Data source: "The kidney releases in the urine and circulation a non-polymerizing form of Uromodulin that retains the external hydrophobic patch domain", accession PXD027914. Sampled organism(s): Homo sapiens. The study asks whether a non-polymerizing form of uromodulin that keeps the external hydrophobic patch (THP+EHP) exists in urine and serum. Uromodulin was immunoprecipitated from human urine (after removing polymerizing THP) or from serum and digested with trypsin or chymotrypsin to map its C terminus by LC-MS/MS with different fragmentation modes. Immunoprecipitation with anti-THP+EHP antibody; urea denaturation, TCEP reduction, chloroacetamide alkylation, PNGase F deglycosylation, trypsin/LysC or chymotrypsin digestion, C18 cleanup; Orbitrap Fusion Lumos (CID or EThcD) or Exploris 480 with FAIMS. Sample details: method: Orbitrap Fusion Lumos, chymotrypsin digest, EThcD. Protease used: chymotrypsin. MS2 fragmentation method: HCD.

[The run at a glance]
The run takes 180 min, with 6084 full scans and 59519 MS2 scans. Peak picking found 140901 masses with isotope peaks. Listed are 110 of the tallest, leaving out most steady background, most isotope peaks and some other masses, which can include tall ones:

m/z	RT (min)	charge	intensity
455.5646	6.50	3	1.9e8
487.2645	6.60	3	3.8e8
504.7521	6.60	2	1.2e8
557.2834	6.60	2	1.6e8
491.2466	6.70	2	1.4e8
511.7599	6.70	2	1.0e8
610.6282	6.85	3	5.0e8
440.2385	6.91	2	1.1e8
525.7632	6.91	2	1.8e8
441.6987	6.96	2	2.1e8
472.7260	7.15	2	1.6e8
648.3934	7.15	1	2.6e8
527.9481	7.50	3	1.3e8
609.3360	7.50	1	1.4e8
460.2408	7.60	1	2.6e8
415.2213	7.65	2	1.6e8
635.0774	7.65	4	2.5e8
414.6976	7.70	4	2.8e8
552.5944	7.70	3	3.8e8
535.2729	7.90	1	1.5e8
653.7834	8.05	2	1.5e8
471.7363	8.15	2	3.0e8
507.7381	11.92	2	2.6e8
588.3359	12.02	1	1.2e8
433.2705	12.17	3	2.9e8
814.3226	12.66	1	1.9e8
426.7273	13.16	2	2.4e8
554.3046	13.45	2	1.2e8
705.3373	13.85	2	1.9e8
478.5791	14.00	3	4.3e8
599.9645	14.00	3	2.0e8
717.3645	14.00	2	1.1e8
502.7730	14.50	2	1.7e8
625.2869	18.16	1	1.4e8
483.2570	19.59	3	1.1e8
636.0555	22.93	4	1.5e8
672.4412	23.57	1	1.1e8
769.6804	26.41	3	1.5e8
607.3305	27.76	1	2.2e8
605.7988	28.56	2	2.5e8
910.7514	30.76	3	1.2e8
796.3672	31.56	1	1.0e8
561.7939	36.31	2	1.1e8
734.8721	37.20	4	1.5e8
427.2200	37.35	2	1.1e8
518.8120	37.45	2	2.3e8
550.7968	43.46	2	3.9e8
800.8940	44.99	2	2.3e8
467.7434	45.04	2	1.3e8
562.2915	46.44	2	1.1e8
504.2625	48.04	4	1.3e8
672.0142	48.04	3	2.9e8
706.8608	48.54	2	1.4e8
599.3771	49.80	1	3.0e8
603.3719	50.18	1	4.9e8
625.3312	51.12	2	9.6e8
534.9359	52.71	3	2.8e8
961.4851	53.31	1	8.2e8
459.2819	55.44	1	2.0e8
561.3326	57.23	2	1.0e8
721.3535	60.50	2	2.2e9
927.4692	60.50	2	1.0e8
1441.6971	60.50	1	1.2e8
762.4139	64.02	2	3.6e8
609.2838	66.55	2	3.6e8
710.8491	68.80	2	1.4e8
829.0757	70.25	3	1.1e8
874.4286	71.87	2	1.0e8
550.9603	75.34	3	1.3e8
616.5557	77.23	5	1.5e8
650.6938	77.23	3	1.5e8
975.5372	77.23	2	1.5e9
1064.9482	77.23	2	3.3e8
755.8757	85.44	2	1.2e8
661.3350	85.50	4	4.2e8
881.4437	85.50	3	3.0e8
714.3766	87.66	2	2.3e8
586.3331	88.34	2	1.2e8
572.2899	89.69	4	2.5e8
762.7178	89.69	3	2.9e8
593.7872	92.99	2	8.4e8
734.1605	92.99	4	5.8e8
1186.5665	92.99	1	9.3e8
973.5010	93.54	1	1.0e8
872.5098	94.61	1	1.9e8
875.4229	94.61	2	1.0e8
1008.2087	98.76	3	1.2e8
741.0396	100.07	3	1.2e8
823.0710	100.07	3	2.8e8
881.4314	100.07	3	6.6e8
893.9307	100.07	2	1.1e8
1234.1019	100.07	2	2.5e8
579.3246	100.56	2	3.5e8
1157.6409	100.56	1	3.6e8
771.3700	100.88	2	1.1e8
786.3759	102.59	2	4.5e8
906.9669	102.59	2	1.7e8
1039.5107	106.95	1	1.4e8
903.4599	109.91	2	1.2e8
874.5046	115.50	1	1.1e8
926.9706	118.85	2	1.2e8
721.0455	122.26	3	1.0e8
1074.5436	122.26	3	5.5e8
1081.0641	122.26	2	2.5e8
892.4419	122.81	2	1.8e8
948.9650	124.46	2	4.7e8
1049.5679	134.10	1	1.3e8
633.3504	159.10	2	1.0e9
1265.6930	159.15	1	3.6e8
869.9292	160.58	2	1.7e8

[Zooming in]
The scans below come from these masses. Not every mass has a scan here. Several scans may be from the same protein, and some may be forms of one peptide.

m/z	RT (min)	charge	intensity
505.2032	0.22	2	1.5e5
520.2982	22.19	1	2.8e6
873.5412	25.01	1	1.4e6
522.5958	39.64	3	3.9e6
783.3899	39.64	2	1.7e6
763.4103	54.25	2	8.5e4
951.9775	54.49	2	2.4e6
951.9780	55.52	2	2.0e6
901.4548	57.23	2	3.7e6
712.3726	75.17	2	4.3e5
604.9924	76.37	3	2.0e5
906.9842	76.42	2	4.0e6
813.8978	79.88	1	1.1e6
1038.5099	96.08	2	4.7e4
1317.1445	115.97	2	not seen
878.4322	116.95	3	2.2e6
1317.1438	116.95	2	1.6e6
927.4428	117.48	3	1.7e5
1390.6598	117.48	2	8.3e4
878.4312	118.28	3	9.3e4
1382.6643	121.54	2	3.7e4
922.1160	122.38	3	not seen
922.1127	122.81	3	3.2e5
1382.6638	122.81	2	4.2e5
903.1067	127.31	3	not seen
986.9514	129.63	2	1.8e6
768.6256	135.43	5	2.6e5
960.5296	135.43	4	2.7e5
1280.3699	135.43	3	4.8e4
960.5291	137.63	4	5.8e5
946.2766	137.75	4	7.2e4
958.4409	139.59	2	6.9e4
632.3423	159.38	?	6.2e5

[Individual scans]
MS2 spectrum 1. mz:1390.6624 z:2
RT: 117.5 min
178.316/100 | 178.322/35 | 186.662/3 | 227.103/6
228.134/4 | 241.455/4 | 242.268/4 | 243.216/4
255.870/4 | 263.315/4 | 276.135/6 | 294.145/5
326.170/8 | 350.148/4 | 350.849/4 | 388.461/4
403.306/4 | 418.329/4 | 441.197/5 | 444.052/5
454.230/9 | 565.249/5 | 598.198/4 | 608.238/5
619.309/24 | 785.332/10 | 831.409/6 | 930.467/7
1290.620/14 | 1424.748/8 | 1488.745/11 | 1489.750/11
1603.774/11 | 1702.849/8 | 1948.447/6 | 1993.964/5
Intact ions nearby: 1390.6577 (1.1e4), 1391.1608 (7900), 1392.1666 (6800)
Peak labels:
- 294.145: y2
- 619.309: y5
- 831.409: b7
- 930.467: b8
- 1290.620: b11
- 1488.745: b13
- 1603.774: b14
- 1702.849: b15
- 276.135: y2-H2O
- 1424.748: b13-CH4SO
- 326.170: int PEV
- 441.197: int DPEV
- 454.230: int PEVQ
- 1489.750: b13 13C
Call: M[Oxidation]ISRTPEVTC[Carbamidomethyl]VVVDVSQEDPEVQF
Match probability: 90%
From: Immunoglobulin heavy constant gamma 4 (IGHG4, P01861)

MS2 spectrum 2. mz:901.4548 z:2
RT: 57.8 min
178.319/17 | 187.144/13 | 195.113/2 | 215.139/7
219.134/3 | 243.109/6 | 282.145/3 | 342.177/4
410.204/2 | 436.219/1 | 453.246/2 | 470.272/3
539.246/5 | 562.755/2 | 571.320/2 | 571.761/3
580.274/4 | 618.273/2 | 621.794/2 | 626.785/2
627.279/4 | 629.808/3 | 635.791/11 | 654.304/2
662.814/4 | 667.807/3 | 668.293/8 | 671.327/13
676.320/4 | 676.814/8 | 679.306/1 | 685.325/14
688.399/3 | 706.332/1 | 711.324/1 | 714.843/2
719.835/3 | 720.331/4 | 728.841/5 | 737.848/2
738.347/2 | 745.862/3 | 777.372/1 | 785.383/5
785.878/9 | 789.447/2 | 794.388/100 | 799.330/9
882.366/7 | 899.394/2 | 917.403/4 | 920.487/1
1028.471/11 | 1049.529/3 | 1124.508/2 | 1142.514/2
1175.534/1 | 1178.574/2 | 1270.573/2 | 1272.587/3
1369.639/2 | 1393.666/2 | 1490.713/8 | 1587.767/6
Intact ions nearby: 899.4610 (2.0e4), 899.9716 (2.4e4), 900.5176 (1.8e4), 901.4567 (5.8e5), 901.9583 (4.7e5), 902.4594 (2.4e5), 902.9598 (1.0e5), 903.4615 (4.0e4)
Peak labels:
- 219.134: y2
- 688.399: y6
- 789.447: y7
- 920.487: y8
- 1049.529: y9
- 1178.574: y10
- 1393.666: y12
- 1490.713: y13
- 745.862: y13^2
- 1587.767: y14
- 794.388: y14^2
- 215.139: b2
- 785.383: y14-H2O^2
- 785.878: y14-NH3^2
- 187.144: a2
- 195.113: int PP
- 243.109: int NQ
- 282.145: int PPS
- 342.177: int NQV
- 410.204: int PPSQ
- 470.272: int KNQV
- 539.246: int PPSQE
- 668.293: int PPSQEE
Call: TLPPSQEEMTKNQVSL
Match probability: 99%
From: Immunoglobulin heavy constant gamma 4 (IGHG4, P01861)

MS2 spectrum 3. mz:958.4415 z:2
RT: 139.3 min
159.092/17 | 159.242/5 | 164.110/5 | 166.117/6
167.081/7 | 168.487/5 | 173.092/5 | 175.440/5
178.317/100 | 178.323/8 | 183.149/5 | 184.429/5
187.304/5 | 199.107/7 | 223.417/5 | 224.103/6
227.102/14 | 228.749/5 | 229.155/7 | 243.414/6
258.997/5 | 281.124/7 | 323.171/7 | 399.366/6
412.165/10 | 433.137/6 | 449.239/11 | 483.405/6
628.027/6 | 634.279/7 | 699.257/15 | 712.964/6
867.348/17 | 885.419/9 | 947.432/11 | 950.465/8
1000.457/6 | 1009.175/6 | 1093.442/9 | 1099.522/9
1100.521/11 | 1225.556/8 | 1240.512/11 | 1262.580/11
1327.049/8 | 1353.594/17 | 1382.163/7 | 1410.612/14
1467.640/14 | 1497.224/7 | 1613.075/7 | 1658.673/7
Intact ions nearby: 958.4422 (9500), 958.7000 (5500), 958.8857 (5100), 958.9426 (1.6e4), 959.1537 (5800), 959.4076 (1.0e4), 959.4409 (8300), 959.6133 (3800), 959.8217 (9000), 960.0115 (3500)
Peak labels:
- 449.239: y4
- 699.257: b6
- 867.348: b8
- 1093.442: b10
- 1240.512: b11
- 1353.594: b12
- 1410.612: b13
- 1467.640: b14
Call: PPC[Carbamidomethyl]PSC[Carbamidomethyl]PAPEFLGGPSVF
Match probability: 90%
From: Immunoglobulin heavy constant gamma 4 (IGHG4, P01861)

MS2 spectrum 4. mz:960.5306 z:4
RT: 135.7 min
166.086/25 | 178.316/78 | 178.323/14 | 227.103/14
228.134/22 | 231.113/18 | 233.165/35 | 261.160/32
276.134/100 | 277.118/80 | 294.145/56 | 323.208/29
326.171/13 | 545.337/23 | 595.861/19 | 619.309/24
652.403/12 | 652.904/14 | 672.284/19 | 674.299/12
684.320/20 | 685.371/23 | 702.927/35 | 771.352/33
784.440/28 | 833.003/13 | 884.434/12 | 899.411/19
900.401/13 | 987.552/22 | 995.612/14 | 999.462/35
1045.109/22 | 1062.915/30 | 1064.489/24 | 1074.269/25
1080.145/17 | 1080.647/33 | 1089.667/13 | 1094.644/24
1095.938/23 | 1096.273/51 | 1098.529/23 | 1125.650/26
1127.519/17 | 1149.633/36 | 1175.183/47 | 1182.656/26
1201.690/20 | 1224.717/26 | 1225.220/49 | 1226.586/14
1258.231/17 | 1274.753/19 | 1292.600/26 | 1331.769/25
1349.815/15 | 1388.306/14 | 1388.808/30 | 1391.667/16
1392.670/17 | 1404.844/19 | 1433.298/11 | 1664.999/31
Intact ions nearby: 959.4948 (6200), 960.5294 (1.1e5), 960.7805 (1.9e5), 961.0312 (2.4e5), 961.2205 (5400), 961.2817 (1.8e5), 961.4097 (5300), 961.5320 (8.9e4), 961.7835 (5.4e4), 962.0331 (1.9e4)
Peak labels:
- 166.086: y1
- 294.145: y2
- 619.309: y5
- 1064.489: y9
- 1292.600: y11
- 1391.667: y12
- 261.160: b2
- 1349.815: b12
- 1664.999: b15
- 833.003: b15^2
- 1125.650: b20^2
- 1175.183: b21^2
- 1224.717: b22^2
- 1331.769: b24^2
- 1388.306: b25^2
- 1074.269: b29^3
- 1149.633: b31^3
- 1182.656: b32^3
- 276.134: y2-H2O
- 277.118: y2-NH3
- 233.165: a2
- 323.208: int PPK
- 326.171: int PEV
- 685.371: int PKVTC[Carbamidomethyl]V
- 1225.220: b22^2 13C
- 1388.808: b25^2 13C
- 1392.670: y12 13C
Call: IFPPKPKDVLTITLTPKVTC[Carbamidomethyl]VVVDISKDDPEVQF
Match probability: 90%

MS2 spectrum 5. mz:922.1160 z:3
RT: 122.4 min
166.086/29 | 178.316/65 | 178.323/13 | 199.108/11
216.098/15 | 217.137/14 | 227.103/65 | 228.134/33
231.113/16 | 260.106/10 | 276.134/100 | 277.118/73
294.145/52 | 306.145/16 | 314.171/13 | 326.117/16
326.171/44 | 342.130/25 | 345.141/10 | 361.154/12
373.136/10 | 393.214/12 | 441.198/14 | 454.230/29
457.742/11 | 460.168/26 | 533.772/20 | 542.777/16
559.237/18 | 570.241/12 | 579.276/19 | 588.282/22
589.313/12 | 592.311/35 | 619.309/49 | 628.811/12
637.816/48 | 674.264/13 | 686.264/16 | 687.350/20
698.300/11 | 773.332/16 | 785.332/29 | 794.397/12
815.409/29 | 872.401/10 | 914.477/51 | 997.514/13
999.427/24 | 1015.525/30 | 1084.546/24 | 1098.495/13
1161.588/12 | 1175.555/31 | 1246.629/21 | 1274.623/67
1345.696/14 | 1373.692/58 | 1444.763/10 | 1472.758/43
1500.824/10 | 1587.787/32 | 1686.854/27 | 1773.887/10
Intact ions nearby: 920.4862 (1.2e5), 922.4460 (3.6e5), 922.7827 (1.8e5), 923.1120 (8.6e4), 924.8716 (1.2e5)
Compared with scan 1, this peptide measures about 15.98 Da lighter. Shared peaks include scan 1's y2 and y5. Shifted by that mass: scan 1's b7 to 815.409, b8 to 914.477, b11 to 1274.623, b13 to 1472.758, b14 to 1587.787.
Peak labels:
- 166.086: y1
- 294.145: y2
- 393.214: y3
- 619.309: y5
- 589.313: b5
- 815.409: b7
- 914.477: b8
- 457.742: b8^2
- 1015.525: b9
- 1175.555: b10
- 588.282: b10^2
- 1274.623: b11
- 637.816: b11^2
- 1373.692: b12
- 687.350: b12^2
- 1472.758: b13
- 1587.787: b14
- 794.397: b14^2
- 1686.854: b15
- 1773.887: b16
- 276.134: y2-H2O
- 277.118: y2-NH3
- 997.514: b9-H2O
- 579.276: b10-H2O^2
- 628.811: b11-H2O^2
- 217.137: a2
- 1246.629: a11
- 1345.696: a12
- 1444.763: a13
- 199.108: int TP
- 216.098: int SQ
- 227.103: int PE
- 228.134: int VQ
- 260.106: int C[Carbamidomethyl]V
- 314.171: int VVD
- 326.171: int PEV
- 342.130: int EDP
- 345.141: int SQE
- 361.154: int VTC[Carbamidomethyl]
- 373.136: int QED
- 441.198: int DPEV
- 454.230: int PEVQ
- 460.168: int SQED
Call: MISRTPEVTC[Carbamidomethyl]VVVDVSQEDPEVQF
Match probability: 99%
From: Immunoglobulin heavy constant gamma 4 (IGHG4, P01861)

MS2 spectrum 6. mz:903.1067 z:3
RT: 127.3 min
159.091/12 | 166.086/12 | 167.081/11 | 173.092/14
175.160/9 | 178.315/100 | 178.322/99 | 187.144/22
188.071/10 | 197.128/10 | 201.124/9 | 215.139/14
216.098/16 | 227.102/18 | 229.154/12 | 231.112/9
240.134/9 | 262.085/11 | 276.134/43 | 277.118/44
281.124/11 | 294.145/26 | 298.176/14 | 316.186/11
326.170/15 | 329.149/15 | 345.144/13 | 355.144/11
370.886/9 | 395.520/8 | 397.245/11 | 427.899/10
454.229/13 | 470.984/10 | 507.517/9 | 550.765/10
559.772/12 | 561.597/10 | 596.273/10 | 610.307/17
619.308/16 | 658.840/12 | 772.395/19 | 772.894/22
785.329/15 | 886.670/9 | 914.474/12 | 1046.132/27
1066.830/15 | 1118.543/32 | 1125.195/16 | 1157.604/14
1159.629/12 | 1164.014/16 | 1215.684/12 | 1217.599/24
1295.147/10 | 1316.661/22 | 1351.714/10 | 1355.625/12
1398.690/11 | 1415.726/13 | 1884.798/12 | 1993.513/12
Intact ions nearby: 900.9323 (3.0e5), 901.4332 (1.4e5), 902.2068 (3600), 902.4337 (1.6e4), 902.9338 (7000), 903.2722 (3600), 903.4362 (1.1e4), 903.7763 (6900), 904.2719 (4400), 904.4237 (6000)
Relative to scan 5, the neutral mass is about 57.03 Da lighter. Recurring here: scan 5's b8, y1, y2 and y5. Shifted by that mass, divided by the ion's charge: scan 5's b10 to 1118.543, b10^2 to 559.772, b11 to 1217.599, b12 to 1316.661, b12^2 to 658.840.
Peak labels:
- 166.086: y1
- 294.145: y2
- 619.308: y5
- 914.474: b8
- 1118.543: b10
- 559.772: b10^2
- 1217.599: b11
- 1316.661: b12
- 658.840: b12^2
- 1415.726: b13
- 276.134: y2-H2O
- 277.118: y2-NH3
- 550.765: b10-H2O^2
- 1398.690: b13-NH3
- 326.170: int PEV
- 454.229: int PEVQ
Call: MISRTPEVTCVVVDVSQEDPEVQF
Match probability: 90%
From: Immunoglobulin heavy constant gamma 4 (IGHG4, P01861)

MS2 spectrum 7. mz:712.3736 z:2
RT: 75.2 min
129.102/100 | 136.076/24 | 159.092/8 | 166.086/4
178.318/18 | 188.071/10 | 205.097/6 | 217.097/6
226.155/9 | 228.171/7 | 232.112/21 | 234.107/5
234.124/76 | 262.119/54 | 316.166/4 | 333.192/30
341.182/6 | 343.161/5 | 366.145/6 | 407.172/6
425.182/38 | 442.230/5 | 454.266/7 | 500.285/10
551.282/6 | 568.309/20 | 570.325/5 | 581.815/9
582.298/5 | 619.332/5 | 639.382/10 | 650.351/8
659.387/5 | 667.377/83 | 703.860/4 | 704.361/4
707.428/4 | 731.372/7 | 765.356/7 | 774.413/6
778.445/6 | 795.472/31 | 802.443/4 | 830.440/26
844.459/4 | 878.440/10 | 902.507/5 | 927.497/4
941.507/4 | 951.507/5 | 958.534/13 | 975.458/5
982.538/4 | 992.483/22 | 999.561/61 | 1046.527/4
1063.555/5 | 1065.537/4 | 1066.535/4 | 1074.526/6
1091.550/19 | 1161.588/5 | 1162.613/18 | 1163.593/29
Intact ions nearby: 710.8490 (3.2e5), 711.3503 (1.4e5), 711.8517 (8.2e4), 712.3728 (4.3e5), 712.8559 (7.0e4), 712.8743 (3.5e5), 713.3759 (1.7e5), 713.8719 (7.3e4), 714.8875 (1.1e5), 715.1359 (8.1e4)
Peak labels:
- 205.097: y1
- 333.192: y2
- 659.387: y5
- 774.413: y6
- 902.507: y7
- 999.561: y8
- 500.285: y8^2
- 581.815: y9^2
- 262.119: b2
- 425.182: b3
- 765.356: b6
- 878.440: b7
- 992.483: b8
- 1091.550: b9
- 316.166: y2-NH3
- 982.538: y8-NH3
- 407.172: b3-H2O
- 975.458: b8-NH3
- 1074.526: b9-NH3
- 234.124: a2
- 1063.555: a9
- 703.860: prec-NH3^2
- 226.155: int PK
- 228.171: int VK
- 341.182: int PKD
- 343.161: int DIN
- 442.230: int DINV
- 454.266: int PKDI
- 568.309: int PKDIN
- 667.377: int PKDINV
- 136.076: Y immonium
- 159.092: W immonium
- 704.361: prec-NH3^2 13C
Call: NFYPKDINVKW
Match probability: 99%

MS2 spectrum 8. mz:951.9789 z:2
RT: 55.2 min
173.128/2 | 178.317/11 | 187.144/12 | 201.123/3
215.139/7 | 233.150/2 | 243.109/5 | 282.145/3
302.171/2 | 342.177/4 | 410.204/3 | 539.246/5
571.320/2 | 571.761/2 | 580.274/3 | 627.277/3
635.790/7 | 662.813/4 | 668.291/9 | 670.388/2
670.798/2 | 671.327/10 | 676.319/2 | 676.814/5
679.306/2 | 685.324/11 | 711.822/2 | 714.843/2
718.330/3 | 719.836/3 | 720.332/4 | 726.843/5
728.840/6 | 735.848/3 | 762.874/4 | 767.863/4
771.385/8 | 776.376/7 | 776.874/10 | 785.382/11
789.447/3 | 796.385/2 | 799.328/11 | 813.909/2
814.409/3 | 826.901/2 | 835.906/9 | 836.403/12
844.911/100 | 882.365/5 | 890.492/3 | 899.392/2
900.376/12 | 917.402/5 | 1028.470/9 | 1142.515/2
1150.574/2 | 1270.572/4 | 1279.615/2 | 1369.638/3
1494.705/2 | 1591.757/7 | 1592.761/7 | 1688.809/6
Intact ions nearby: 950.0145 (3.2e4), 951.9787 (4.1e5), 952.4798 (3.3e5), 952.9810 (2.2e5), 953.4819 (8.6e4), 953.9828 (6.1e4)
Relative to scan 2, this peptide measures about 101.05 Da heavier. Shared peaks include scan 2's b2. Shifted by that mass: that scan's y6 to 789.447 (y7 here), y7 to 890.492 (y8 here), y9 to 1150.574 (y10 here), y10 to 1279.615 (y11 here), y12 to 1494.705 (y13 here).
Peak labels:
- 233.150: y2
- 789.447: y7
- 890.492: y8
- 1150.574: y10
- 1279.615: y11
- 1494.705: y13
- 1591.757: y14
- 796.385: y14^2
- 1688.809: y15
- 844.911: y15^2
- 215.139: b2
- 835.906: b15^2
- 302.171: y3-H2O
- 836.403: y15-NH3^2
- 826.901: b15-H2O^2
- 187.144: a2
- 173.128: int SL-CO
- 201.123: int SL
- 243.109: int NQ
- 282.145: int PPS
- 342.177: int NQV
- 410.204: int PPSQ
- 539.246: int PPSQE
- 668.291: int PPSQEE
- 1592.761: y14 13C
Call: TLPPSQEEMTKNQVSLT
Match probability: 99%
From: Immunoglobulin heavy constant gamma 4 (IGHG4, P01861)

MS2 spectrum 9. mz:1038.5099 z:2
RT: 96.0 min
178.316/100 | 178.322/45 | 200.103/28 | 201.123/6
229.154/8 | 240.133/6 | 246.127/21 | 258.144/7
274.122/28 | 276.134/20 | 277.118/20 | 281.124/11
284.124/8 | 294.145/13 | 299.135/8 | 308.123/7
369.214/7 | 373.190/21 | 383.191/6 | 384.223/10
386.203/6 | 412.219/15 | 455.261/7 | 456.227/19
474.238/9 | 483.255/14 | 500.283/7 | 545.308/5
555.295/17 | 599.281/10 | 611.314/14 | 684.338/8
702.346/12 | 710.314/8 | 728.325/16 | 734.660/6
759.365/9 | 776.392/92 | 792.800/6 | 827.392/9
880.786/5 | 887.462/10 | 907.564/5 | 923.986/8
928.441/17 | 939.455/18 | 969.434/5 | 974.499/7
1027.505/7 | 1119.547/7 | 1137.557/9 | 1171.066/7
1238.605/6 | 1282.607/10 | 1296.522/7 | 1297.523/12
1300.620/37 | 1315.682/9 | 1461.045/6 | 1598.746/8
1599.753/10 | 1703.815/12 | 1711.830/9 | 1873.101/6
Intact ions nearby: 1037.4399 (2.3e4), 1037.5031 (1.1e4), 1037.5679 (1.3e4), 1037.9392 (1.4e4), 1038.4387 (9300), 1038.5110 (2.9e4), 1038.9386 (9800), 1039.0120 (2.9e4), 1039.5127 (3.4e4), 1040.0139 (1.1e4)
Peak labels:
- 294.145: y2
- 776.392: y8
- 939.455: y9
- 1703.815: y16
- 274.122: b2
- 373.190: b3
- 474.238: b4
- 702.346: b6
- 887.462: b8
- 974.499: b9
- 1137.557: b10
- 1300.620: b11
- 1598.746: b15
- 1711.830: b16
- 276.134: y2-H2O
- 277.118: y2-NH3
- 759.365: y8-NH3
- 456.227: b4-H2O
- 555.295: b5-H2O
- 684.338: b6-H2O
- 1119.547: b10-H2O
- 1282.607: b11-H2O
- 246.127: a2
- 200.103: int AQ
- 201.123: int VT
- 240.133: int EK-H2O
- 258.144: int EK
- 299.135: int PGSG
- 308.123: int GSY
- 412.219: int PGSGI
- 483.255: int PGSGIA
- 1599.753: b15 13C
Call: C[Carbamidomethyl]LVTVEKGSYYPGSGIAQF
Match probability: 99%
From: Vitamin K-dependent protein S (PROS1, P07225)

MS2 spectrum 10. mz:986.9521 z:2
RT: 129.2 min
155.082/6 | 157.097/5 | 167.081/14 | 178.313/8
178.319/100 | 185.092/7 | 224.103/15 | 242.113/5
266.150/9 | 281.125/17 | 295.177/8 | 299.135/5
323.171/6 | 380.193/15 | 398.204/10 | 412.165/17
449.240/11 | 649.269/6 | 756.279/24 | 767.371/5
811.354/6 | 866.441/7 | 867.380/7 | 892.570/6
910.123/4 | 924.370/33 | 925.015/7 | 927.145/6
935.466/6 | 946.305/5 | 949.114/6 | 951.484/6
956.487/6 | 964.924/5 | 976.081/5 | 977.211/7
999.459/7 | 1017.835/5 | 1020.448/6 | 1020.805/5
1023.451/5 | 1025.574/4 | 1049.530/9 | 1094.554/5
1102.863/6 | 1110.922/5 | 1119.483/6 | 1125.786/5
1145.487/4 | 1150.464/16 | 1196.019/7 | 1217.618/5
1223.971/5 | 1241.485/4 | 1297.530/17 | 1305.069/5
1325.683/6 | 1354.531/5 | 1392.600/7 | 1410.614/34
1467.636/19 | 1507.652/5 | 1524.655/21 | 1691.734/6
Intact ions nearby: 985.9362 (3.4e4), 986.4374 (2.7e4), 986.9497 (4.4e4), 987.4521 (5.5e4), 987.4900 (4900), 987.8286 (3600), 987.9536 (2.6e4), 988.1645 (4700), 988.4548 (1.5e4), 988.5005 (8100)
Against scan 3, the neutral mass is about 57.02 Da heavier. Recurring here: scan 3's y4. Moved by the same mass: scan 3's b6 to 756.279 (b7 here), b8 to 924.370 (b9 here), b10 to 1150.464 (b11 here), b11 to 1297.530 (b12 here), b12 to 1410.614 (b13 here).
Peak labels:
- 449.240: y4
- 1049.530: y10
- 1217.618: y12
- 155.082: b2
- 412.165: b4
- 756.279: b7
- 924.370: b9
- 1150.464: b11
- 1297.530: b12
- 1410.614: b13
- 1467.636: b14
- 1524.655: b15
- 1392.600: b13-H2O
- 224.103: int GPS-H2O
- 242.113: int GPS
- 266.150: int PAP
- 299.135: int GGPS
Call: GPPC[Carbamidomethyl]PSC[Carbamidomethyl]PAPEFLGGPSVF
Match probability: 98%
From: Immunoglobulin heavy constant gamma 4 (IGHG4, P01861)

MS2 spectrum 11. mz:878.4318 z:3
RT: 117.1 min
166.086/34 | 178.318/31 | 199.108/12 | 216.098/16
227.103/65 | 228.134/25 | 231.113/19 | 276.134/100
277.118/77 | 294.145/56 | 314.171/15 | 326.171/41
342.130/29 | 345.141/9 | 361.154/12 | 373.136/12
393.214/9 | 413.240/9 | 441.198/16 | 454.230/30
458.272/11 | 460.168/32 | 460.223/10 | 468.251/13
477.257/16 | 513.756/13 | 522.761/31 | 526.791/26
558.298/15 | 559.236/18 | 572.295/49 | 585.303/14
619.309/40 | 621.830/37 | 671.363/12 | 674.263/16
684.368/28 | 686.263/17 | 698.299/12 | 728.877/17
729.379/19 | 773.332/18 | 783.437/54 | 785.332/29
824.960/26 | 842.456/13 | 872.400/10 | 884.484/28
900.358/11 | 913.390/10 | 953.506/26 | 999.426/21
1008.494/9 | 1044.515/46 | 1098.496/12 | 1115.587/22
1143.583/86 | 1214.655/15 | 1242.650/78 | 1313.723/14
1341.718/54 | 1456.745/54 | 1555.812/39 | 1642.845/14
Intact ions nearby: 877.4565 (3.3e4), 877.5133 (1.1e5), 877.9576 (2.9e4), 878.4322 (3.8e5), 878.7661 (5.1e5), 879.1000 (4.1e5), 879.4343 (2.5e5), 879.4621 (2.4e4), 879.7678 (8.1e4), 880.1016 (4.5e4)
Against scan 6, this peptide measures about 74.02 Da lighter. The peaks in common include that scan's y1, y2 and y5. Moved by the same mass, divided by the ion's charge: scan 6's b10 to 1044.515 (b9 here), b10^2 to 522.761 (b9^2 here), b11 to 1143.583 (b10 here), b12 to 1242.650 (b11 here), b12^2 to 621.830 (b11^2 here).
Peak labels:
- 166.086: y1
- 294.145: y2
- 393.214: y3
- 619.309: y5
- 458.272: b4
- 684.368: b6
- 783.437: b7
- 884.484: b8
- 1044.515: b9
- 522.761: b9^2
- 1143.583: b10
- 572.295: b10^2
- 1242.650: b11
- 621.830: b11^2
- 1341.718: b12
- 671.363: b12^2
- 1456.745: b13
- 728.877: b13^2
- 1555.812: b14
- 1642.845: b15
- 276.134: y2-H2O
- 277.118: y2-NH3
- 513.756: b9-H2O^2
- 1115.587: a10
- 1214.655: a11
- 1313.723: a12
- 199.108: int TP
- 216.098: int SQ
- 227.103: int PE
- 228.134: int VQ
- 314.171: int VVD
- 326.171: int PEV
- 342.130: int EDP
- 345.141: int SQE
- 361.154: int VTC[Carbamidomethyl]
- 373.136: int QED
- 413.240: int VVVD
- 441.198: int DPEV
- 454.230: int PEVQ
- 460.168: int SQED
- 460.223: int VTC[Carbamidomethyl]V
- 729.379: b13^2 13C
Call: ISRTPEVTC[Carbamidomethyl]VVVDVSQEDPEVQF
Match probability: 99%
From: Immunoglobulin heavy constant gamma 4 (IGHG4, P01861)

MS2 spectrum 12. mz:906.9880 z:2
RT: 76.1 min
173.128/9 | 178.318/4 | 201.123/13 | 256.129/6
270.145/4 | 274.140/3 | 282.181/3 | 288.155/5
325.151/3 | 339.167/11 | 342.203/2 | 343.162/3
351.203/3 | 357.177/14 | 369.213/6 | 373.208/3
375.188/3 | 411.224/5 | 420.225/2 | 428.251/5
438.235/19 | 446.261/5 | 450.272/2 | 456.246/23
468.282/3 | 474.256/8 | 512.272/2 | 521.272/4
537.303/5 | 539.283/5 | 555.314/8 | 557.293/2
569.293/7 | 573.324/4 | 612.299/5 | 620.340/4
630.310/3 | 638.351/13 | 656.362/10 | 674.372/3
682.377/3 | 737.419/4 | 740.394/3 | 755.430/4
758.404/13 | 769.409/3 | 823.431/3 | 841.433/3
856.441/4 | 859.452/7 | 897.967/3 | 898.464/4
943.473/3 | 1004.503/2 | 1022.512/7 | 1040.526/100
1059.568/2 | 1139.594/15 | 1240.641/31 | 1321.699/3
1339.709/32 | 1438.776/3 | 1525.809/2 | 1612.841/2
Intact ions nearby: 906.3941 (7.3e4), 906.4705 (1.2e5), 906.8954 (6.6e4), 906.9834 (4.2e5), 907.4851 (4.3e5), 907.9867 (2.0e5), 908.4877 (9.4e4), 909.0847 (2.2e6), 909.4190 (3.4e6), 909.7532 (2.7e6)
Peak labels:
- 411.224: y3
- 512.272: y4
- 569.293: y5
- 682.377: y6
- 769.409: y7
- 856.441: y8
- 943.473: y9
- 1040.526: y10
- 1139.594: y11
- 1240.641: y12
- 1339.709: y13
- 1438.776: y14
- 1525.809: y15
- 1612.841: y16
- 201.123: b2
- 288.155: b3
- 375.188: b4
- 474.256: b5
- 573.324: b6
- 674.372: b7
- 1022.512: y10-H2O
- 1321.699: y13-H2O
- 270.145: b3-H2O
- 357.177: b4-H2O
- 456.246: b5-H2O
- 555.314: b6-H2O
- 656.362: b7-H2O
- 755.430: b8-H2O
- 173.128: a2
- 446.261: a5
- 898.464: prec-NH3^2
- 256.129: int SSV-H2O
- 274.140: int SSV
- 373.208: int SSVV
Call: SLSSVVTVPSSSLGTKTY
Match probability: 99%
From: Immunoglobulin heavy constant gamma 4 (IGHG4, P01861)

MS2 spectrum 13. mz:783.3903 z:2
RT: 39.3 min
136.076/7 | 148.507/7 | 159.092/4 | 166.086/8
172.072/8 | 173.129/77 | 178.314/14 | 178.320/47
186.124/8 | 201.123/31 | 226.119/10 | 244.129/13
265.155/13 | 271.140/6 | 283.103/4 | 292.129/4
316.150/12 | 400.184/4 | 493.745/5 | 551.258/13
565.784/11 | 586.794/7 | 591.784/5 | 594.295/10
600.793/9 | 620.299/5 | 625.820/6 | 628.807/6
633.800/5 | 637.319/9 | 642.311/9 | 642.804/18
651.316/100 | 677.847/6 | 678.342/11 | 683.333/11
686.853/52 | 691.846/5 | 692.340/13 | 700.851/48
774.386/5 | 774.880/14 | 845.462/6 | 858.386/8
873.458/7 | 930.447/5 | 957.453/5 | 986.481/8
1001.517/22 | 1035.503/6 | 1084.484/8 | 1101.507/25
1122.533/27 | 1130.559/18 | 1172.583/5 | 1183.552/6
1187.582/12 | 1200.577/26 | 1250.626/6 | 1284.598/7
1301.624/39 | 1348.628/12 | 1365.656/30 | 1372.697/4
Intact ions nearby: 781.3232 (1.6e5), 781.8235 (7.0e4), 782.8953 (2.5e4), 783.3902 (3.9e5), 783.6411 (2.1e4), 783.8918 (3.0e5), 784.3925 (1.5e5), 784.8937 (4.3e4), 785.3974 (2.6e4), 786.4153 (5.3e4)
Peak labels:
- 166.086: y1
- 265.155: y2
- 1035.503: y8
- 1122.533: y9
- 1250.626: y10
- 625.820: y10^2
- 1365.656: y11
- 683.333: y11^2
- 201.123: b2
- 316.150: b3
- 873.458: b7
- 1001.517: b8
- 1130.559: b9
- 565.784: b9^2
- 1187.582: b10
- 594.295: b10^2
- 1301.624: b11
- 651.316: b11^2
- 700.851: b12^2
- 1348.628: y11-NH3
- 1284.598: b11-NH3
- 642.311: b11-H2O^2
- 642.804: b11-NH3^2
- 691.846: b12-H2O^2
- 692.340: b12-NH3^2
- 173.129: a2
- 845.462: a7
- 774.386: prec-H2O^2
- 774.880: prec-NH3^2
- 172.072: int GN
- 244.129: int DK
- 271.140: int GNV
- 400.184: int EGNV
- 159.092: W immonium
Call: TVDKSRWQEGNVF
Match probability: 99%
From: Immunoglobulin heavy constant gamma 4 (IGHG4, P01861)

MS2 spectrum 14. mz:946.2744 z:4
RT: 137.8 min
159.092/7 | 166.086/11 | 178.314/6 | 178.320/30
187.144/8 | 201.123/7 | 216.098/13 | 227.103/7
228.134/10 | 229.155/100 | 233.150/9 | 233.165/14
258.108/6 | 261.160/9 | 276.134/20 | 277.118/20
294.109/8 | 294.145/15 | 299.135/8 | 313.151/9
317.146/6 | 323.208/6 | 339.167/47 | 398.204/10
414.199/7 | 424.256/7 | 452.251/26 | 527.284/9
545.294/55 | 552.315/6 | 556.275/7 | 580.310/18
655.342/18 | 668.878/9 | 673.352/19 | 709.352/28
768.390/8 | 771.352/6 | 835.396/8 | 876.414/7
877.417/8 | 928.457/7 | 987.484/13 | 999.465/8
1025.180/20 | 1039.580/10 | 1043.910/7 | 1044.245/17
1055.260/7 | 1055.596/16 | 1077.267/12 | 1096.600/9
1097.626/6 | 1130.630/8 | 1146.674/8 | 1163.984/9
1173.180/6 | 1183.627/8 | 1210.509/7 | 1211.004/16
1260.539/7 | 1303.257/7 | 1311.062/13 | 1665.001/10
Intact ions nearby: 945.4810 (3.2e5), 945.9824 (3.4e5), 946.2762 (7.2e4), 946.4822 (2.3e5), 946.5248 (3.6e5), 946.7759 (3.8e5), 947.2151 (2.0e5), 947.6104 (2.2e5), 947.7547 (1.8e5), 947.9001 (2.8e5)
Relative to scan 4, this peptide measures about 57.02 Da lighter. Shared peaks include that scan's b2, b15, y1 and y2. Moved by the same mass, divided by the ion's charge: that scan's b21^2 to 1146.674, b24^2 to 1303.257, b29^3 to 1055.260, b31^3 to 1130.630.
Peak labels:
- 166.086: y1
- 294.145: y2
- 261.160: b2
- 1665.001: b15
- 1146.674: b21^2
- 1303.257: b24^2
- 1055.260: b29^3
- 1130.630: b31^3
- 276.134: y2-H2O
- 277.118: y2-NH3
- 233.165: a2
- 1055.596: b29^3 13C
Call: IFPPKPKDVLTITLTPKVTCVVVDISKDDPEVQF
Match probability: 60%

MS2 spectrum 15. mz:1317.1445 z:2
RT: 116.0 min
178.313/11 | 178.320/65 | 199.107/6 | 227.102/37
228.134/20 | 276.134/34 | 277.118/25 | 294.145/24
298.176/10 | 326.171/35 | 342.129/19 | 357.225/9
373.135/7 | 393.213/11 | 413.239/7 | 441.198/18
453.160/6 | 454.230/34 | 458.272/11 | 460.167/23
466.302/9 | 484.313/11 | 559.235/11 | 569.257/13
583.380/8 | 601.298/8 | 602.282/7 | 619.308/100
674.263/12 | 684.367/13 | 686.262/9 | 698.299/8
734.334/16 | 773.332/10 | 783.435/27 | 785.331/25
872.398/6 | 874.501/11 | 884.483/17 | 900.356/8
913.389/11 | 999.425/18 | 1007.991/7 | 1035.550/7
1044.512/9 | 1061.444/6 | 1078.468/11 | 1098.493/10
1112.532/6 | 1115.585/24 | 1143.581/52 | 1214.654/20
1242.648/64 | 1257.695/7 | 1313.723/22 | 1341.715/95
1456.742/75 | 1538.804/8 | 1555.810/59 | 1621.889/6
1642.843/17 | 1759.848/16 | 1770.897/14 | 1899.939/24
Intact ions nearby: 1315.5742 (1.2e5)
Same neutral mass as scan 11, at another charge. Shared peaks include that scan's b11, b12, b13, b14, b15, y2, y3 and y5.
Peak labels:
- 294.145: y2
- 393.213: y3
- 619.308: y5
- 734.334: y6
- 1078.468: y9
- 357.225: b3
- 458.272: b4
- 684.367: b6
- 783.435: b7
- 884.483: b8
- 1044.512: b9
- 1143.581: b10
- 1242.648: b11
- 1341.715: b12
- 1456.742: b13
- 1555.810: b14
- 1642.843: b15
- 1770.897: b16
- 1899.939: b17
- 1007.991: b18^2
- 276.134: y2-H2O
- 277.118: y2-NH3
- 601.298: y5-H2O
- 602.282: y5-NH3
- 1061.444: y9-NH3
- 1112.532: b20-NH3^2
- 1115.585: a10
- 1214.654: a11
- 1313.723: a12
- 199.107: int TP
- 227.102: int PE
- 228.134: int VQ
- 326.171: int PEV
- 342.129: int EDP
- 373.135: int QED
- 413.239: int VVVD
- 441.198: int DPEV
- 454.230: int PEVQ
- 460.167: int SQED
Call: ISRTPEVTC[Carbamidomethyl]VVVDVSQEDPEVQF
Match probability: 99%
From: Immunoglobulin heavy constant gamma 4 (IGHG4, P01861)

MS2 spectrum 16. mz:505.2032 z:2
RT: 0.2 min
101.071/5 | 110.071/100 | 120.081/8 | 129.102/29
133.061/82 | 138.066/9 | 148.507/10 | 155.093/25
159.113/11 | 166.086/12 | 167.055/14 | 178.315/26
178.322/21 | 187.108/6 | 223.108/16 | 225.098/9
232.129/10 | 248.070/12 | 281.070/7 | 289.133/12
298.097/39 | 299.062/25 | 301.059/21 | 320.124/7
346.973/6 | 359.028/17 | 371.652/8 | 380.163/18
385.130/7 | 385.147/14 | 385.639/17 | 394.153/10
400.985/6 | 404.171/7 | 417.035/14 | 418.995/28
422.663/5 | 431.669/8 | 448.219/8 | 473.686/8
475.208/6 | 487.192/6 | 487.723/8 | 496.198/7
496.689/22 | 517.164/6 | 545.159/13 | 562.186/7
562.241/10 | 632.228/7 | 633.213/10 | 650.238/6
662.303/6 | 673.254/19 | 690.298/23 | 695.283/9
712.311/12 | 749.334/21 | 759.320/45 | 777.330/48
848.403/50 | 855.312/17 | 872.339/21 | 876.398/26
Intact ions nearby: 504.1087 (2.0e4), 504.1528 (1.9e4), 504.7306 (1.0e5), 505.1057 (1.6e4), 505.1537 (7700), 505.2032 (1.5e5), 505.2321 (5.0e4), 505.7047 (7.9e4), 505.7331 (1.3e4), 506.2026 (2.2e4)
Peak labels:
- 166.086: y1
- 223.108: y2
- 712.311: y6
- 872.339: y7
- 298.097: b2
- 385.130: b3
- 545.159: b4
- 673.254: b5
- 394.153: b6^2
- 422.663: b7^2
- 320.124: y3-NH3
- 448.219: y4-NH3
- 695.283: y6-NH3
- 855.312: y7-NH3
- 385.147: b6-H2O^2
- 385.639: b6-NH3^2
- 517.164: a4
- 496.198: prec-H2O^2
- 496.689: prec-NH3^2
- 110.071: H immonium
- 120.081: F immonium
Call: HC[Carbamidomethyl]SC[Carbamidomethyl]KNGF
Match probability: 99%
From: Vitamin K-dependent protein S (PROS1, P07225)

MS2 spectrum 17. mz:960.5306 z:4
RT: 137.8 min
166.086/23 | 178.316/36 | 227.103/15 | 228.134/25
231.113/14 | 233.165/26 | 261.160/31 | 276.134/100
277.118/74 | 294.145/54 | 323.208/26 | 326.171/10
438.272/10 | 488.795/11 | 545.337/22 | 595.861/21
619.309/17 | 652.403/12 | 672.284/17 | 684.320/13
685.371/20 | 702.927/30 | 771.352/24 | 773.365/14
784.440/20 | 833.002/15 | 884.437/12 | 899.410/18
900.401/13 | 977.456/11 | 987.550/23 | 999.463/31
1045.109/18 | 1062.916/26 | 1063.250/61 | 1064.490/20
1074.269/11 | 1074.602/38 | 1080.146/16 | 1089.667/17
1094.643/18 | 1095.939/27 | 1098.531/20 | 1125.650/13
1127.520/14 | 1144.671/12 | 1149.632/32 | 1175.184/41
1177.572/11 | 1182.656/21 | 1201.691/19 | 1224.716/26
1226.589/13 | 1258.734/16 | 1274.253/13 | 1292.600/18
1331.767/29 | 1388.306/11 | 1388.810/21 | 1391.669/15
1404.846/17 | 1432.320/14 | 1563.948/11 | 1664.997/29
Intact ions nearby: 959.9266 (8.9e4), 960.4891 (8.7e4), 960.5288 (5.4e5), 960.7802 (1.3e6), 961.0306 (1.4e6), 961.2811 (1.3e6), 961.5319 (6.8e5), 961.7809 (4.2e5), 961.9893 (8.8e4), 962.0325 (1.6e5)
The same precursor as scan 4, but 2 min later. The peaks in common include scan 4's b31^3, b32^3, y1, y2, y5, y9, y11 and y12.
Peak labels:
- 166.086: y1
- 294.145: y2
- 619.309: y5
- 977.456: y8
- 1064.490: y9
- 1177.572: y10
- 1292.600: y11
- 1391.669: y12
- 261.160: b2
- 1563.948: b14
- 1664.997: b15
- 833.002: b15^2
- 1125.650: b20^2
- 1175.184: b21^2
- 1224.716: b22^2
- 1274.253: b23^2
- 1331.767: b24^2
- 1388.306: b25^2
- 1074.269: b29^3
- 1149.632: b31^3
- 1182.656: b32^3
- 276.134: y2-H2O
- 277.118: y2-NH3
- 233.165: a2
- 323.208: int PPK
- 326.171: int PEV
- 685.371: int PKVTC[Carbamidomethyl]V
- 1074.602: b29^3 13C
- 1388.810: b25^2 13C
Call: IFPPKPKDVLTITLTPKVTC[Carbamidomethyl]VVVDISKDDPEVQF
Match probability: 90%

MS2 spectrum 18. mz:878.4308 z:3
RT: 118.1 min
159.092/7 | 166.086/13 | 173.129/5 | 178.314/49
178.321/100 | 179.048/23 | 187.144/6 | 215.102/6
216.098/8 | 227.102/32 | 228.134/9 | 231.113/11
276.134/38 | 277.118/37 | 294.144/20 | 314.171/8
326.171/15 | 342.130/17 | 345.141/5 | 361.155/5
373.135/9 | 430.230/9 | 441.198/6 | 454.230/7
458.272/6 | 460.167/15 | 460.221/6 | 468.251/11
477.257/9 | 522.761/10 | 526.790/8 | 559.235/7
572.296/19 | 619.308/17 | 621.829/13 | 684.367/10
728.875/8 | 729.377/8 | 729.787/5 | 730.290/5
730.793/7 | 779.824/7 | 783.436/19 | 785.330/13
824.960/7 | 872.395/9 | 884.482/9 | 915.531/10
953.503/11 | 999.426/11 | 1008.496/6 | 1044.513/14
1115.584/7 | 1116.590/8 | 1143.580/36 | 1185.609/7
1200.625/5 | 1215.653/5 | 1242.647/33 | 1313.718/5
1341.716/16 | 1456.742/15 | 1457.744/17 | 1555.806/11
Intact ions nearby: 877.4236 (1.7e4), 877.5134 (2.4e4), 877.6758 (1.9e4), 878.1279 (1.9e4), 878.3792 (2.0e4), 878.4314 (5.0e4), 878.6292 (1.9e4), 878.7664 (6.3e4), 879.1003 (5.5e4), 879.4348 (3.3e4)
The same precursor as scan 11. Recurring here: scan 11's b11^2, b12, b13, b13^2, b14, y1, y2 and y5.
Peak labels:
- 166.086: y1
- 294.144: y2
- 619.308: y5
- 458.272: b4
- 684.367: b6
- 783.436: b7
- 884.482: b8
- 1044.513: b9
- 522.761: b9^2
- 1143.580: b10
- 572.296: b10^2
- 1242.647: b11
- 621.829: b11^2
- 1341.716: b12
- 1456.742: b13
- 728.875: b13^2
- 1555.806: b14
- 276.134: y2-H2O
- 277.118: y2-NH3
- 173.129: a2
- 1115.584: a10
- 1313.718: a12
- 314.171: int VVD
- 326.171: int PEV
- 342.130: int EDP
- 345.141: int SQE
- 361.155: int VTC[Carbamidomethyl]
- 373.135: int QED
- 441.198: int DPEV
- 454.230: int PEVQ
- 460.167: int SQED
- 460.221: int VTC[Carbamidomethyl]V
- 729.377: b13^2 13C
- 1116.590: a10 13C
- 1457.744: b13 13C
Call: ISRTPEVTC[Carbamidomethyl]VVVDVSQEDPEVQF
Match probability: 99%
From: Immunoglobulin heavy constant gamma 4 (IGHG4, P01861)

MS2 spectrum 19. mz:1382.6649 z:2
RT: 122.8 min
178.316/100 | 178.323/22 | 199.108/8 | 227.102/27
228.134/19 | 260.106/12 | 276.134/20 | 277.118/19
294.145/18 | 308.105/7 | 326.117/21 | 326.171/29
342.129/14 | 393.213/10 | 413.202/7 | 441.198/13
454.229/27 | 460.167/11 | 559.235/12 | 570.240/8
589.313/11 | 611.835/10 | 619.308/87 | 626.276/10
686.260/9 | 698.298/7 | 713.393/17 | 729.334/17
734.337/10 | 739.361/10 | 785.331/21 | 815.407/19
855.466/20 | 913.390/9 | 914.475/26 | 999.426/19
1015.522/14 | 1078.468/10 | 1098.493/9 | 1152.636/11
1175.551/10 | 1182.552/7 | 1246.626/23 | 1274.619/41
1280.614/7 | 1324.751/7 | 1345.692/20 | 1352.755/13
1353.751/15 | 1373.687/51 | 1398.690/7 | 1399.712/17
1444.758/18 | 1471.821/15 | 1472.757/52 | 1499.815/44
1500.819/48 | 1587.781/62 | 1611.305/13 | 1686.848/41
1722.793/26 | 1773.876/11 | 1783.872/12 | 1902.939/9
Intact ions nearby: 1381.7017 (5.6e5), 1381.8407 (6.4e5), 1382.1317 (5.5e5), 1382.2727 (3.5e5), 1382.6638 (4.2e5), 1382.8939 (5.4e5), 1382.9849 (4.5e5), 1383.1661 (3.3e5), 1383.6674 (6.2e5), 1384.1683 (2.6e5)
Same neutral mass as scan 5, at another charge and at about the same time. Recurring here: that scan's b12, b13, b14, b15, b16, y2, y3 and y5.
Peak labels:
- 294.145: y2
- 393.213: y3
- 619.308: y5
- 734.337: y6
- 1078.468: y9
- 589.313: b5
- 815.407: b7
- 914.475: b8
- 1015.522: b9
- 1175.551: b10
- 1274.619: b11
- 1373.687: b12
- 1472.757: b13
- 1587.781: b14
- 1686.848: b15
- 1773.876: b16
- 276.134: y2-H2O
- 277.118: y2-NH3
- 1246.626: a11
- 1345.692: a12
- 1444.758: a13
- 326.171: int PEV
- 342.129: int EDP
- 441.198: int DPEV
- 454.229: int PEVQ
- 460.167: int SQED
Call: MISRTPEVTC[Carbamidomethyl]VVVDVSQEDPEVQF
Match probability: 99%
From: Immunoglobulin heavy constant gamma 4 (IGHG4, P01861)

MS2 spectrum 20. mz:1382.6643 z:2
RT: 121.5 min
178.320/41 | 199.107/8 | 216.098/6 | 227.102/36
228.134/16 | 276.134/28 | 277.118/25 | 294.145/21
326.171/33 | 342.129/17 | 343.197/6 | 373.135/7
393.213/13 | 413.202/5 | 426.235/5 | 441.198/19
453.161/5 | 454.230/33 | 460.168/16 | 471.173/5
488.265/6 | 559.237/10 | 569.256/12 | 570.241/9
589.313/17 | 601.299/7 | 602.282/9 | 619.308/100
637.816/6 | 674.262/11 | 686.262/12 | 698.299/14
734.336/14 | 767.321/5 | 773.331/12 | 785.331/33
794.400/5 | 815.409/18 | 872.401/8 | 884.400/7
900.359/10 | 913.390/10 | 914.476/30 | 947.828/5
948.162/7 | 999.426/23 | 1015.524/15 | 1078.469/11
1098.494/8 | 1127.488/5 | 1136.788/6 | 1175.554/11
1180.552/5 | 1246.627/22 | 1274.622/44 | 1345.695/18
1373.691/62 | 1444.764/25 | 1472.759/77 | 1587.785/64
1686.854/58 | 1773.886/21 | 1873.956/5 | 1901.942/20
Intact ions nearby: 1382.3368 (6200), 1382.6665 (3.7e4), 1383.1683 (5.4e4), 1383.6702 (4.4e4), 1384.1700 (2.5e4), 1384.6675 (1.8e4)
The same precursor as scan 19. The peaks in common include scan 19's b14, b15, b16, y2, y3, y5, y6 and y9.
Peak labels:
- 294.145: y2
- 393.213: y3
- 619.308: y5
- 734.336: y6
- 1078.469: y9
- 488.265: b4
- 589.313: b5
- 815.409: b7
- 914.476: b8
- 1015.524: b9
- 1175.554: b10
- 1274.622: b11
- 1373.691: b12
- 1472.759: b13
- 1587.785: b14
- 794.400: b14^2
- 1686.854: b15
- 1773.886: b16
- 1901.942: b17
- 276.134: y2-H2O
- 277.118: y2-NH3
- 601.299: y5-H2O
- 602.282: y5-NH3
- 1246.627: a11
- 1345.695: a12
- 1444.764: a13
- 1873.956: a17
- 199.107: int TP
- 216.098: int SQ
- 227.102: int PE
- 228.134: int VQ
- 326.171: int PEV
- 342.129: int EDP
- 373.135: int QED
- 441.198: int DPEV
- 454.230: int PEVQ
- 460.168: int SQED
- 471.173: int EDPE
Call: MISRTPEVTC[Carbamidomethyl]VVVDVSQEDPEVQF
Match probability: 99%
From: Immunoglobulin heavy constant gamma 4 (IGHG4, P01861)

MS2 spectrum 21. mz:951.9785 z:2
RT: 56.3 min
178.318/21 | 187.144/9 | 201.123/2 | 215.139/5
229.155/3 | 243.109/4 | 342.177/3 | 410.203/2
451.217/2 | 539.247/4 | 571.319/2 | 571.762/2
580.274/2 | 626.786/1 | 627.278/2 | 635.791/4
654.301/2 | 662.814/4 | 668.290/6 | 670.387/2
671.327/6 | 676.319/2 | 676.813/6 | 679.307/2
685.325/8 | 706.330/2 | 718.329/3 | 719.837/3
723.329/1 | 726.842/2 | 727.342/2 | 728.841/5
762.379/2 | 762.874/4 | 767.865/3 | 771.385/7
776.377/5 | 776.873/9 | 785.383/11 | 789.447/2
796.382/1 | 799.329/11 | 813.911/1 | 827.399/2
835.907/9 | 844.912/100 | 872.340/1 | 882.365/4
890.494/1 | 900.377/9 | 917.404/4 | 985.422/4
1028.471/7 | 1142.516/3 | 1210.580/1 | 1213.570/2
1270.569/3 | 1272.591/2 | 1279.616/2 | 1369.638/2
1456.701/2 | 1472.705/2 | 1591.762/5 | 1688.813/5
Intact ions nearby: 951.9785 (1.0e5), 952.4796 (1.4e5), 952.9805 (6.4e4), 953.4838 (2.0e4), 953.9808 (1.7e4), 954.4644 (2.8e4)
Same precursor as scan 8. The peaks in common include that scan's b15^2, y7, y8, y11, y14, y14^2, y15 and y15^2.
Peak labels:
- 789.447: y7
- 890.494: y8
- 1279.616: y11
- 1591.762: y14
- 796.382: y14^2
- 1688.813: y15
- 844.912: y15^2
- 215.139: b2
- 835.907: b15^2
- 827.399: b15-NH3^2
- 187.144: a2
- 201.123: int SL
- 243.109: int NQ
- 342.177: int NQV
- 410.203: int PPSQ
- 539.247: int PPSQE
- 668.290: int PPSQEE
Call: TLPPSQEEMTKNQVSLT
Match probability: 90%
From: Immunoglobulin heavy constant gamma 4 (IGHG4, P01861)

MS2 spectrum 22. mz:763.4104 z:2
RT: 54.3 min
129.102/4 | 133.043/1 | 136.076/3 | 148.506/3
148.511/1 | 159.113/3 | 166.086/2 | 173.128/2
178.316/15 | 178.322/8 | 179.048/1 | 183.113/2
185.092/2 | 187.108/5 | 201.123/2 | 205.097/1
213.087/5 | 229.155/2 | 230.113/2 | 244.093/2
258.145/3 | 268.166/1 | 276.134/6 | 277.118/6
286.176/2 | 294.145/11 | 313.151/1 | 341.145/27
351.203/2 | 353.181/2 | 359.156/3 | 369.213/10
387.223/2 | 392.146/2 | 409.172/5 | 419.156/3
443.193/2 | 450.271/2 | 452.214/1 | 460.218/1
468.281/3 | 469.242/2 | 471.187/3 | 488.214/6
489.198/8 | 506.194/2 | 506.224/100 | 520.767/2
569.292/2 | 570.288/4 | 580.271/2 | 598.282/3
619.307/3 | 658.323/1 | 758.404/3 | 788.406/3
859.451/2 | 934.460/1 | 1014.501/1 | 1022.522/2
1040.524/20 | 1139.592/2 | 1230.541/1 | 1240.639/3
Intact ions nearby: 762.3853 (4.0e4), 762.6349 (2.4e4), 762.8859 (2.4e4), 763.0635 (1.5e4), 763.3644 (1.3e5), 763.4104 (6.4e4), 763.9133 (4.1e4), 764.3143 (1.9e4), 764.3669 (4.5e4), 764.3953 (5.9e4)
Compared with scan 12, the neutral mass is about 287.16 Da lighter. The peaks in common include that scan's y5, y10, y11 and y12. Moved by the same mass: that scan's b5 to 187.108 (b2 here), b6 to 286.176 (b3 here), b7 to 387.223 (b4 here).
Peak labels:
- 569.292: y5
- 1040.524: y10
- 520.767: y10^2
- 1139.592: y11
- 1240.639: y12
- 187.108: b2
- 286.176: b3
- 387.223: b4
- 1022.522: y10-H2O
- 268.166: b3-H2O
- 369.213: b4-H2O
- 468.281: b5-H2O
- 159.113: a2
- 136.076: Y immonium
Call: SVVTVPSSSLGTKTY
Match probability: 90%
From: Immunoglobulin heavy constant gamma 4 (IGHG4, P01861)

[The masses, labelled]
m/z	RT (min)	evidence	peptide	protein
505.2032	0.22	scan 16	HC[Carbamidomethyl]SC[Carbamidomethyl]KNGF	PROS1
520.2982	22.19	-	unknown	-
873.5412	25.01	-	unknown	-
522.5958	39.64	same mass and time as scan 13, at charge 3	TVDKSRWQEGNVF	IGHG4
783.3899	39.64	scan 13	TVDKSRWQEGNVF	IGHG4
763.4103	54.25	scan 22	SVVTVPSSSLGTKTY	IGHG4
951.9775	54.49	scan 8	TLPPSQEEMTKNQVSLT	IGHG4
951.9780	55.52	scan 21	TLPPSQEEMTKNQVSLT	IGHG4
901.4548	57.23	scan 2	TLPPSQEEMTKNQVSL	IGHG4
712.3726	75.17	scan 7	NFYPKDINVKW	-
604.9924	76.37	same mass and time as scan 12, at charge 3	SLSSVVTVPSSSLGTKTY	IGHG4
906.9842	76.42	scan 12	SLSSVVTVPSSSLGTKTY	IGHG4
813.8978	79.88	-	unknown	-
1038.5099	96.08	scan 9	C[Carbamidomethyl]LVTVEKGSYYPGSGIAQF	PROS1
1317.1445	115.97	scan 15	ISRTPEVTC[Carbamidomethyl]VVVDVSQEDPEVQF	IGHG4
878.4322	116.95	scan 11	ISRTPEVTC[Carbamidomethyl]VVVDVSQEDPEVQF	IGHG4
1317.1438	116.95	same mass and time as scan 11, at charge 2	ISRTPEVTC[Carbamidomethyl]VVVDVSQEDPEVQF	IGHG4
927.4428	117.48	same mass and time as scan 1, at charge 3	M[Oxidation]ISRTPEVTC[Carbamidomethyl]VVVDVSQEDPEVQF	IGHG4
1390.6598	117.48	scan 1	M[Oxidation]ISRTPEVTC[Carbamidomethyl]VVVDVSQEDPEVQF	IGHG4
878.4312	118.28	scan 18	ISRTPEVTC[Carbamidomethyl]VVVDVSQEDPEVQF	IGHG4
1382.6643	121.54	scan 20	MISRTPEVTC[Carbamidomethyl]VVVDVSQEDPEVQF	IGHG4
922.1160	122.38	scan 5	MISRTPEVTC[Carbamidomethyl]VVVDVSQEDPEVQF	IGHG4
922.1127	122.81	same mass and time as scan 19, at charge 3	MISRTPEVTC[Carbamidomethyl]VVVDVSQEDPEVQF	IGHG4
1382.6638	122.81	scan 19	MISRTPEVTC[Carbamidomethyl]VVVDVSQEDPEVQF	IGHG4
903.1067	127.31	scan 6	MISRTPEVTCVVVDVSQEDPEVQF	IGHG4
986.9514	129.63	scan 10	GPPC[Carbamidomethyl]PSC[Carbamidomethyl]PAPEFLGGPSVF	IGHG4
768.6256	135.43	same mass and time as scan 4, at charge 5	IFPPKPKDVLTITLTPKVTC[Carbamidomethyl]VVVDISKDDPEVQF	-
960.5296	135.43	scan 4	IFPPKPKDVLTITLTPKVTC[Carbamidomethyl]VVVDISKDDPEVQF	-
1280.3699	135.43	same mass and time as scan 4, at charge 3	IFPPKPKDVLTITLTPKVTC[Carbamidomethyl]VVVDISKDDPEVQF	-
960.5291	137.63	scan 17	IFPPKPKDVLTITLTPKVTC[Carbamidomethyl]VVVDISKDDPEVQF	-
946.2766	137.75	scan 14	IFPPKPKDVLTITLTPKVTCVVVDISKDDPEVQF (uncertain)	-
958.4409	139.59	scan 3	PPC[Carbamidomethyl]PSC[Carbamidomethyl]PAPEFLGGPSVF	IGHG4
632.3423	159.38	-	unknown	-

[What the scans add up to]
- Scans 1, 2, 3, 5, 6, 8, 10, 11, 12, 13, 15, 18, 19, 20, 21 and 22: 9 peptides of Immunoglobulin heavy constant gamma 4 (IGHG4, P01861). These scans cover residues 64-81, 103-121, 132-155, 230-246 and 291-303 of its 396 residues.
- Scans 9 and 16: 2 peptides of Vitamin K-dependent protein S (PROS1, P07225). These scans cover residues 183-190 and 475-493 of its 676 residues.